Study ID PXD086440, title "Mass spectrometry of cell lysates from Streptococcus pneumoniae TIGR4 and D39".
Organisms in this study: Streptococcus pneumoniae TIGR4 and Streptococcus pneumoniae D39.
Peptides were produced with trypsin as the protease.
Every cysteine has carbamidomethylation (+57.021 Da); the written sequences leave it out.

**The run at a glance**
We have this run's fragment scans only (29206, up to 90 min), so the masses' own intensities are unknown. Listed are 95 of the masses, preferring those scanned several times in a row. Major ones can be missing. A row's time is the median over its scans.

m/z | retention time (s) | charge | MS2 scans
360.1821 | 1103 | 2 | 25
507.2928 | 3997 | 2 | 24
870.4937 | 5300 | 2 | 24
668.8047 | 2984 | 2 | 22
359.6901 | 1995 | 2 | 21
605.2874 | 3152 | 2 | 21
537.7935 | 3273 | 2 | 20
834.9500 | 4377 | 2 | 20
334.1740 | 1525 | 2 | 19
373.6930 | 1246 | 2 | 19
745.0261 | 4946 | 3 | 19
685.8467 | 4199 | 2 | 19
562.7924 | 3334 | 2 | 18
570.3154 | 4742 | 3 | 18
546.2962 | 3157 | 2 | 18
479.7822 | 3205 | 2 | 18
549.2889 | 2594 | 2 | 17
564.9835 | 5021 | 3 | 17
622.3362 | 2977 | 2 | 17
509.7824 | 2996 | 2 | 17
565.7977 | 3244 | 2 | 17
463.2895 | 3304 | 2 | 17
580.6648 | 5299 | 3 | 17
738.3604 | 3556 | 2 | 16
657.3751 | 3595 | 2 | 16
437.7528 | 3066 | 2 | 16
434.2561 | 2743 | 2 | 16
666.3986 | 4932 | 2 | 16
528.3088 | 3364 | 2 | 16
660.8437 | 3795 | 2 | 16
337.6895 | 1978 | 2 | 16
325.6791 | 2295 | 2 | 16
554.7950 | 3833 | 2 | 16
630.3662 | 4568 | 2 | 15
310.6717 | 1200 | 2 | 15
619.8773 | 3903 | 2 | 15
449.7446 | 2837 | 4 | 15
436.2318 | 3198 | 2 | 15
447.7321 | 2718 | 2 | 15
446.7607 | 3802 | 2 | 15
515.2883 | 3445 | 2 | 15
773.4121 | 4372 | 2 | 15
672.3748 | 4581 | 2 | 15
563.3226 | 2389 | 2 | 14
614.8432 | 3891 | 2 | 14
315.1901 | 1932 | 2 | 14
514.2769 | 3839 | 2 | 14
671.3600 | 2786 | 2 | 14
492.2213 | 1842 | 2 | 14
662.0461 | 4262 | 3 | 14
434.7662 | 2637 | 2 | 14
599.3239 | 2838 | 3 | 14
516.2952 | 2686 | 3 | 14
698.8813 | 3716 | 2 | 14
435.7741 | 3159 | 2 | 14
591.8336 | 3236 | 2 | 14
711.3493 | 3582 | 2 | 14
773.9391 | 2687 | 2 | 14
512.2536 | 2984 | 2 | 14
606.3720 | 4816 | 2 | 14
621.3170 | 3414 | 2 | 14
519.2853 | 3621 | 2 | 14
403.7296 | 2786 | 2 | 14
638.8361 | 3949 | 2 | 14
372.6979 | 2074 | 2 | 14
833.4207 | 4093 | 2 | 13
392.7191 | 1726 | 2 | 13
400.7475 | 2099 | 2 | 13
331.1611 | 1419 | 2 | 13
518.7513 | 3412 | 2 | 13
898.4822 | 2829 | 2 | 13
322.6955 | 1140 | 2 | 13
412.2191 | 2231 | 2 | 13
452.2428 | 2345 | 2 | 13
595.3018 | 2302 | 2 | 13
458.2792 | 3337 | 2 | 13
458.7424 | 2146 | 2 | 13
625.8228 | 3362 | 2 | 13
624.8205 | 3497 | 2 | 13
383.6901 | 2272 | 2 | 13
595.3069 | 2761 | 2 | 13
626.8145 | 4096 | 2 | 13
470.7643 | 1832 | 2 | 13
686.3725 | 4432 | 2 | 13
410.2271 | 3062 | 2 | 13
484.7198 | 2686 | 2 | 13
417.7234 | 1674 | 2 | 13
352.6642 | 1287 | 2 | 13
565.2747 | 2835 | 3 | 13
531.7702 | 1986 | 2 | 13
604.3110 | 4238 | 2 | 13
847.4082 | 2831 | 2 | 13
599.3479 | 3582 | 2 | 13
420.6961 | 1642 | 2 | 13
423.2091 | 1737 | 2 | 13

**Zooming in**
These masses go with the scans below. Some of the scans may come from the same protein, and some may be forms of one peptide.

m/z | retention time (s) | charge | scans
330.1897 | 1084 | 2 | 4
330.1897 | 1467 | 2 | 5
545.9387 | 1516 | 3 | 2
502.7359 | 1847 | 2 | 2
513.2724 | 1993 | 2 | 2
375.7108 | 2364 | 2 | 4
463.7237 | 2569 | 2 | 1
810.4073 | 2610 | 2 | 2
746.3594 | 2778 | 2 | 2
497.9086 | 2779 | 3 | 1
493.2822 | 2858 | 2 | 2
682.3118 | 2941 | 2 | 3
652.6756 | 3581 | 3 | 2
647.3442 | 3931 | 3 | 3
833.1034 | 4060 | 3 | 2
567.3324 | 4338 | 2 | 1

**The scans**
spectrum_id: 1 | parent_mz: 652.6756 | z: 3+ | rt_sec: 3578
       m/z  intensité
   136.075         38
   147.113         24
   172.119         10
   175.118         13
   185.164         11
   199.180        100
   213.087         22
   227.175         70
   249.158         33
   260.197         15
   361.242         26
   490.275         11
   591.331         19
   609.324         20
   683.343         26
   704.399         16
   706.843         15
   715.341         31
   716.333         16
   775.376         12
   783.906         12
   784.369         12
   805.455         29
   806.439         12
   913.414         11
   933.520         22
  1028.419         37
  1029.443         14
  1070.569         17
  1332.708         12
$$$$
Possible sequences:
  ILVSNPDM(ox)HQTLTETLK | near certain
Fragment assignments: 147.113 is y1 | 260.197 is y2 | 361.242 is y3 | 490.275 is y4 | 591.331 is y5 | 805.455 is y7 | 933.520 is y8 | 1070.569 is y9 | 609.324 is y10^2 | 715.341 is y12^2 | 227.175 is b2 | 683.343 is b12^2 | 172.119 is y3-H2O^2 | 706.843 is y12-NH3^2 | 199.180 is a2 | 213.087 is PD internal

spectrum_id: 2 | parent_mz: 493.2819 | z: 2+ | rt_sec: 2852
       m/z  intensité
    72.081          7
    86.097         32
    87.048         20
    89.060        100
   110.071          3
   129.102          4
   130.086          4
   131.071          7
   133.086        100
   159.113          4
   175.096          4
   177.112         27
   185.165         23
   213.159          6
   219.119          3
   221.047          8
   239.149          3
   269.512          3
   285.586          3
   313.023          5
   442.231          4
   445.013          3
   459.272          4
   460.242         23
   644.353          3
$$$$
Possible sequences:
  IVEALPSEK | very likely
Fragment assignments: 460.242 is y4 | 644.353 is y6 | 213.159 is b2 | 129.102 is y1-H2O | 130.086 is y1-NH3 | 442.231 is y4-H2O | 185.165 is a2 | 72.081 is V immonium | 86.097 is L/I immonium

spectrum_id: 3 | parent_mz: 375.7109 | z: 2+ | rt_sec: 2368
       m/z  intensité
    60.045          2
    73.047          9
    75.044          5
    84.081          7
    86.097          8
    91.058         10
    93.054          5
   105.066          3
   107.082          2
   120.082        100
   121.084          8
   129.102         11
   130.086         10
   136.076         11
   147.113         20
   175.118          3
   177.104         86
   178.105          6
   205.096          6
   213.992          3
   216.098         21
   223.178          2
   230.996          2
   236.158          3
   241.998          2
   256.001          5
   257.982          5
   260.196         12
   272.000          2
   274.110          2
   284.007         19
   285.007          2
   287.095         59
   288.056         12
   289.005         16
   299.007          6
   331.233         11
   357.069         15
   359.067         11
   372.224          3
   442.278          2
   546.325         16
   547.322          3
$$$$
Possible sequences:
  GFSQAIK | toss-up
Fragment assignments: 147.113 is y1 | 260.196 is y2 | 331.233 is y3 | 546.325 is y5 | 205.096 is b2 | 129.102 is y1-H2O | 130.086 is y1-NH3 | 177.104 is a2 | 216.098 is SQ internal | 60.045 is S immonium | 84.081 is K-NH3 immonium | 86.097 is L/I immonium | 120.082 is F immonium | 121.084 is F immonium isotope | 178.105 is a2 isotope

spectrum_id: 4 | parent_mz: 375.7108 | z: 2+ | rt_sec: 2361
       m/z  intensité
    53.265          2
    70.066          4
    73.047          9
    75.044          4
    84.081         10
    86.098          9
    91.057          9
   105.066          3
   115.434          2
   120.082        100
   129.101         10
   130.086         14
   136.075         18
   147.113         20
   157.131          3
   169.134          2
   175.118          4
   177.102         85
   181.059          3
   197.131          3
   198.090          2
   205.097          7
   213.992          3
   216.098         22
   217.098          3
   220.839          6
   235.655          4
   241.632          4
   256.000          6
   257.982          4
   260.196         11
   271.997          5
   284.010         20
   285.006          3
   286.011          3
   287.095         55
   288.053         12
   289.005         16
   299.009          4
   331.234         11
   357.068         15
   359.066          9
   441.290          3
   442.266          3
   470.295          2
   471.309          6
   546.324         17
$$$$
Possible sequences:
  GFSQAIK | toss-up
Fragment assignments: 147.113 is y1 | 260.196 is y2 | 331.234 is y3 | 546.324 is y5 | 205.097 is b2 | 129.101 is y1-H2O | 130.086 is y1-NH3 | 442.266 is y4-NH3 | 177.102 is a2 | 216.098 is SQ internal | 84.081 is K-NH3 immonium | 86.098 is L/I immonium | 120.082 is F immonium

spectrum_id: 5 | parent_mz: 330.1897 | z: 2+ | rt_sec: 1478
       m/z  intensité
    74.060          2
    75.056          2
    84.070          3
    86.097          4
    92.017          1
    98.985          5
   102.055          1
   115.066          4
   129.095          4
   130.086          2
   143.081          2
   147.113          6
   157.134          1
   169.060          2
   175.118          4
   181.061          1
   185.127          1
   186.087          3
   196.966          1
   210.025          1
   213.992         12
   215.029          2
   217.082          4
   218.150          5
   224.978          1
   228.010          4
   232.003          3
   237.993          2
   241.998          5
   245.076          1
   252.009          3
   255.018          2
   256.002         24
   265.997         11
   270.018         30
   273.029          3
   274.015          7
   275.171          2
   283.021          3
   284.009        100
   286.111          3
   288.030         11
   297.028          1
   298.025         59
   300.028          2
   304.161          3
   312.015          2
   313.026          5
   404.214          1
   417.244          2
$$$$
Possible sequences:
  AALEGAK | very likely
Fragment assignments: 147.113 is y1 | 218.150 is y2 | 275.171 is y3 | 404.214 is y4 | 143.081 is b2 | 130.086 is y1-NH3 | 86.097 is L/I immonium | 102.055 is E immonium

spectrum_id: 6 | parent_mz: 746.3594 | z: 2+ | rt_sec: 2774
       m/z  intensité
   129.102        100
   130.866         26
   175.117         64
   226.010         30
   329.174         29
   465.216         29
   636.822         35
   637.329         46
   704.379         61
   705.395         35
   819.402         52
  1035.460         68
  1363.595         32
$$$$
Possible sequences:
  KAEQTDDAVEVMR | very likely
Fragment assignments: 175.117 is y1 | 704.379 is y6 | 819.402 is y7 | 1035.460 is y9 | 1363.595 is y12 | 329.174 is b3

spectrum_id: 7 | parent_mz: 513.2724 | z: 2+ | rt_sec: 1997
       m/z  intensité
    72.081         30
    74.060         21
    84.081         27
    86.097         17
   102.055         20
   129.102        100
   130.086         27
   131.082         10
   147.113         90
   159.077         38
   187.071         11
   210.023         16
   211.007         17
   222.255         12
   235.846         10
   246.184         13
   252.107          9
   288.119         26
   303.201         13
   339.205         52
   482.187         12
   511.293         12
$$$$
Possible sequences:
  TGELNHQVK | near certain
Fragment assignments: 147.113 is y1 | 246.184 is y2 | 511.293 is y4 | 159.077 is b2 | 288.119 is b3 | 129.102 is y1-H2O | 130.086 is y1-NH3 | 74.060 is a1 | 131.082 is a2 | 187.071 is GE internal | 72.081 is V immonium | 84.081 is K-NH3 immonium | 86.097 is L/I immonium | 102.055 is E immonium

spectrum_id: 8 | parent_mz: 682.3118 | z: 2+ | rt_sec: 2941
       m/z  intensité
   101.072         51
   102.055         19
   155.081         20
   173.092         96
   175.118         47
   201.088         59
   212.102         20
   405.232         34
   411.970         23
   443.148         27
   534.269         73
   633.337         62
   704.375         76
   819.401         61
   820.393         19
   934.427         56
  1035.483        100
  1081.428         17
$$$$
Compared with scan 6, this peptide measures about 128.10 Da lighter. The peaks in common include scan 6's y1, y6, y7 and y9.
Possible sequences:
  AEQTDDAVEVMR | near certain
Fragment assignments: 175.118 is y1 | 405.232 is y3 | 534.269 is y4 | 633.337 is y5 | 704.375 is y6 | 819.401 is y7 | 934.427 is y8 | 1035.483 is y9 | 201.088 is b2 | 173.092 is a2 | 101.072 is Q immonium | 102.055 is E immonium

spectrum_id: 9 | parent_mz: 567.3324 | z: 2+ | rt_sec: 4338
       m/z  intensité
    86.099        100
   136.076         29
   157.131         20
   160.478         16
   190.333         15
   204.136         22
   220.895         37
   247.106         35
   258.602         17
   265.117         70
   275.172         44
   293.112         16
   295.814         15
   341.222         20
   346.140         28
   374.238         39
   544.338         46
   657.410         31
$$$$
Possible sequences:
  EYALIAVVAGK | near certain
Fragment assignments: 204.136 is y2 | 275.172 is y3 | 374.238 is y4 | 544.338 is y6 | 293.112 is b2 | 346.140 is b3-H2O | 265.117 is a2 | 86.099 is L/I immonium | 136.076 is Y immonium

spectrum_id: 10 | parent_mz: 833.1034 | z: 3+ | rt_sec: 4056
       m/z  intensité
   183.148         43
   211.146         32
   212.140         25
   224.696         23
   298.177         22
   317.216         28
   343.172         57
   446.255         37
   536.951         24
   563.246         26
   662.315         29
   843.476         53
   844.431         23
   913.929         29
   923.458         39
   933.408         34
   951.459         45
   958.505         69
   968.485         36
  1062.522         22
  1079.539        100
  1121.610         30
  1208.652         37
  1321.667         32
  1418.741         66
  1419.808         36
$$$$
Possible sequences:
  YSEGVYAVPLNPKTGAVLSM(ox)SGIK | toss-up
Fragment assignments: 317.216 is y3 | 1079.539 is b10 | 1418.741 is b13

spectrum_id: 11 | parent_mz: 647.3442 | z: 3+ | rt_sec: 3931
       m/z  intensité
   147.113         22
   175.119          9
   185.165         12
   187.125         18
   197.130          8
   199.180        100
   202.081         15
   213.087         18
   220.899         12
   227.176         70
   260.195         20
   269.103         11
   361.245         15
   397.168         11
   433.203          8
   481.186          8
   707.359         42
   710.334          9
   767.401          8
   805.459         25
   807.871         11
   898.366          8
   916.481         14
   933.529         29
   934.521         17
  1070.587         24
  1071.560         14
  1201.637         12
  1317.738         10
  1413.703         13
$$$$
Against scan 1, this peptide measures about 15.99 Da lighter. Shared peaks include scan 1's b2, y1, y2, y3, y7, y8 and y9. Moved by the same mass, divided by the ion's charge: scan 1's y12^2 to 707.359.
Possible sequences:
  ILVSNPDMHQTLTETLK | near certain
Fragment assignments: 147.113 is y1 | 260.195 is y2 | 361.245 is y3 | 805.459 is y7 | 933.529 is y8 | 1070.587 is y9 | 1201.637 is y10 | 1413.703 is y12 | 707.359 is y12^2 | 227.176 is b2 | 199.180 is a2 | 202.081 is SN internal | 213.087 is PD internal | 397.168 is MHQ internal | 481.186 is PDMH internal

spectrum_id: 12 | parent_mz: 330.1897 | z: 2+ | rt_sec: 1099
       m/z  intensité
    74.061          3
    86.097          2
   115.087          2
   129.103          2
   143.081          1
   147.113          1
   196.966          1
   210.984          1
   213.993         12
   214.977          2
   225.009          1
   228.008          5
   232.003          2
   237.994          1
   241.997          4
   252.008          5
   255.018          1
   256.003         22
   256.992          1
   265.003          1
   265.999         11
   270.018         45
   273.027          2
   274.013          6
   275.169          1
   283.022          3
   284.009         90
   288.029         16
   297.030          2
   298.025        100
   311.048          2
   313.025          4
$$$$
Same precursor as scan 5, but 6 min earlier. Shared peaks include scan 5's b2, y1 and y3.
Possible sequences:
  AALEGAK | very likely
Fragment assignments: 147.113 is y1 | 275.169 is y3 | 143.081 is b2 | 129.103 is y1-H2O | 115.087 is a2 | 86.097 is L/I immonium

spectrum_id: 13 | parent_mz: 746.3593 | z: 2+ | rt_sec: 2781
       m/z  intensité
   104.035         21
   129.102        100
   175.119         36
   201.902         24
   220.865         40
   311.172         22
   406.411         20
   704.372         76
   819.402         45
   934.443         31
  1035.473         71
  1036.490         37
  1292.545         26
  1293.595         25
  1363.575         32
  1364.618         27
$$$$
Same precursor as scan 6 and at about the same time. Recurring here: that scan's y1, y6, y7 and y9.
Possible sequences:
  KAEQTDDAVEVMR | very likely
Fragment assignments: 175.119 is y1 | 704.372 is y6 | 819.402 is y7 | 934.443 is y8 | 1035.473 is y9 | 311.172 is b3-H2O

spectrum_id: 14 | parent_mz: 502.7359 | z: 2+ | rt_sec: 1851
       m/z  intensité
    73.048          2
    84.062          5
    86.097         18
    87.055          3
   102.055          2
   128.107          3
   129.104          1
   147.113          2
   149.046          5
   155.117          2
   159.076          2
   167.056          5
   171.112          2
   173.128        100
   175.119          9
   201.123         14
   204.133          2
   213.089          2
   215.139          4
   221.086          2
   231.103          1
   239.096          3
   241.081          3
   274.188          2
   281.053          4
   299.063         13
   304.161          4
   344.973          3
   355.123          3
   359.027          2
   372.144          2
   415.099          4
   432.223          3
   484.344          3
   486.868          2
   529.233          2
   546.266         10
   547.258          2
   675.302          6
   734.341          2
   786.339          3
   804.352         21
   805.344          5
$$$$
Possible sequences:
  SIEENQER | near certain
Fragment assignments: 175.119 is y1 | 304.161 is y2 | 432.223 is y3 | 546.266 is y4 | 675.302 is y5 | 804.352 is y6 | 201.123 is b2 | 529.233 is y4-NH3 | 786.339 is y6-H2O | 173.128 is a2 | 86.097 is L/I immonium | 87.055 is N immonium | 102.055 is E immonium

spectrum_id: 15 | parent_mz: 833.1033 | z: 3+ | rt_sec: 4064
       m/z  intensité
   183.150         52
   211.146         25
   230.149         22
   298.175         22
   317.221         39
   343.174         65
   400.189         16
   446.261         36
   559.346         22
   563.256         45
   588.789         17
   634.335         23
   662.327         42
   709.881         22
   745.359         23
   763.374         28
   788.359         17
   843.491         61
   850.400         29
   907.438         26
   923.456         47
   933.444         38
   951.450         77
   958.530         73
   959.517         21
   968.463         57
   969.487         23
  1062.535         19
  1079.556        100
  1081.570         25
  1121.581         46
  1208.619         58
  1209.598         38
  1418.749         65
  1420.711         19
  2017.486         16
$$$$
Possible sequences:
  YSEGVYAVPLNPKTGAVLSM(ox)SGIK | toss-up
Fragment assignments: 317.221 is y3 | 1079.556 is b10 | 1418.749 is b13 | 709.881 is b13^2 | 1062.535 is y11-NH3

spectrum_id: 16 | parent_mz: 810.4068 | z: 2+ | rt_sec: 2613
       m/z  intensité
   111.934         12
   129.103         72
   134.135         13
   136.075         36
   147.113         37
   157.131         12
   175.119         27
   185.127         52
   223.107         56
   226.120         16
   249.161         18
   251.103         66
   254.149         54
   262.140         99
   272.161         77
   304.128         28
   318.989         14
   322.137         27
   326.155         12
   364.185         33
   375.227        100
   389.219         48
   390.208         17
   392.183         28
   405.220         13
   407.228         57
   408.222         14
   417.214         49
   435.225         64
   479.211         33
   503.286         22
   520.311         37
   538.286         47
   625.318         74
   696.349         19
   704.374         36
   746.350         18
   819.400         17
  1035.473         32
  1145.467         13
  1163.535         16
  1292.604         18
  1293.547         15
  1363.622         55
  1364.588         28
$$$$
Compared with scan 6, this peptide measures about 128.09 Da heavier. Recurring here: scan 6's y1, y6, y7, y9 and y12.
Possible sequences:
  KKAEQTDDAVEVMR | very likely
Fragment assignments: 175.119 is y1 | 704.374 is y6 | 819.400 is y7 | 1035.473 is y9 | 1163.535 is y10 | 1363.622 is y12 | 746.350 is y13^2

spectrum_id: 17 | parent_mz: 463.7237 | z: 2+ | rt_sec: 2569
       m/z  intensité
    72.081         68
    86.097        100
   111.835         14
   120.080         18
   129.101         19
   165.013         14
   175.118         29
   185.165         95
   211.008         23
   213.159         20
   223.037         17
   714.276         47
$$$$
Possible sequences:
  VLSYCER | very likely
Fragment assignments: 175.118 is y1 | 714.276 is y5 | 213.159 is b2 | 185.165 is a2 | 72.081 is V immonium | 86.097 is L/I immonium

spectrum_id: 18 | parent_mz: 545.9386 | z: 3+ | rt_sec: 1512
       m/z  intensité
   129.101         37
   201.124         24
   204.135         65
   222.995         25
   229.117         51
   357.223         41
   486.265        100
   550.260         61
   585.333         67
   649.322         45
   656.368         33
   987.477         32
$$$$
Possible sequences:
  KKAEQTDDAVEVM(ox)R | very likely
Fragment assignments: 550.260 is y4 | 649.322 is y5 | 129.101 is b2^2 | 585.333 is b5 | 987.477 is b9 | 357.223 is y3-CH4SO | 486.265 is y4-CH4SO | 656.368 is y6-CH4SO | 201.124 is VE-CO internal | 229.117 is VE internal

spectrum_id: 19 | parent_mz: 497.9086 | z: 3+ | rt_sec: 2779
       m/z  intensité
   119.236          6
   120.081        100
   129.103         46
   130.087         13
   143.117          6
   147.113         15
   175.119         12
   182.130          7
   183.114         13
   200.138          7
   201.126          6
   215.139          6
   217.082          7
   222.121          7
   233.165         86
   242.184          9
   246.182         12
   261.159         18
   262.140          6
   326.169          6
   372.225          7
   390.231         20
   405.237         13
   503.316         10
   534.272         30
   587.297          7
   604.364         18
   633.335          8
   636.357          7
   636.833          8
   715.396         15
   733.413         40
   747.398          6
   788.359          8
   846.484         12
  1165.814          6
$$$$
Against scan 8, the neutral mass is about 128.09 Da heavier. The peaks in common include that scan's y1, y4 and y5.
Possible sequences:
  KAEQTDDAVEVMR | very likely
Fragment assignments: 175.119 is y1 | 534.272 is y4 | 633.335 is y5 | 200.138 is b2 | 182.130 is b2-H2O | 183.114 is b2-NH3

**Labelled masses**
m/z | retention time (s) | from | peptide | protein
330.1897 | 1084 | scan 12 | AALEGAK | DhaL domain-containing protein (A0A0H2UNS2)
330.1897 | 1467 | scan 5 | AALEGAK | DhaL domain-containing protein (A0A0H2UNS2)
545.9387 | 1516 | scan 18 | KKAEQTDDAVEVM(ox)R | DhaL domain-containing protein (A0A0H2UNS2)
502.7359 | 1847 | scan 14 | SIEENQER | DhaL domain-containing protein (A0A0H2UNS2)
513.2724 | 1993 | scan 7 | TGELNHQVK | IS630-Spn1, transposase Orf1 (A0A4J2CYR9)
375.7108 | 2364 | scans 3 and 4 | GFSQAIK (only a guess) | DhaL domain-containing protein (A0A0H2UNS2), if the peptide is right
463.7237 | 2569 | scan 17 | VLSYCER | IS630-Spn1, transposase Orf1 (A0A4J2CYR9)
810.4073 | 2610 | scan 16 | KKAEQTDDAVEVMR | DhaL domain-containing protein (A0A0H2UNS2)
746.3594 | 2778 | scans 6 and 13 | KAEQTDDAVEVMR | DhaL domain-containing protein (A0A0H2UNS2)
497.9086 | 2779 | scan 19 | KAEQTDDAVEVMR | DhaL domain-containing protein (A0A0H2UNS2)
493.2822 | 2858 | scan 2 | IVEALPSEK | penA
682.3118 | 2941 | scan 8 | AEQTDDAVEVMR | DhaL domain-containing protein (A0A0H2UNS2)
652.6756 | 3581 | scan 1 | ILVSNPDM(ox)HQTLTETLK | DhaL domain-containing protein (A0A0H2UNS2)
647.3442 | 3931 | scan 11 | ILVSNPDMHQTLTETLK | DhaL domain-containing protein (A0A0H2UNS2)
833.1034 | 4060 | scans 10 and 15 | YSEGVYAVPLNPKTGAVLSM(ox)SGIK (only a guess) | a variant or close relative of penA, if the peptide is right
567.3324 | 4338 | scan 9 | EYALIAVVAGK | DhaL domain-containing protein (A0A0H2UNS2)

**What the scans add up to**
- Scans 1, 5, 6, 8, 9, 11, 12, 13, 14, 16, 18 and 19: 7 peptides of DhaL domain-containing protein (SP_0443, A0A0H2UNS2). These scans cover residues 144-164, 339-349, 436-443 and 483-499 of its 555 residues. Scans 3 and 4 may belong here too.
- Scans 7 and 17: 2 peptides of IS630-Spn1, transposase Orf1 (SAMEA2814128_01534, A0A4J2CYR9). These scans cover residues 14-20 and 48-56 of its 119 residues.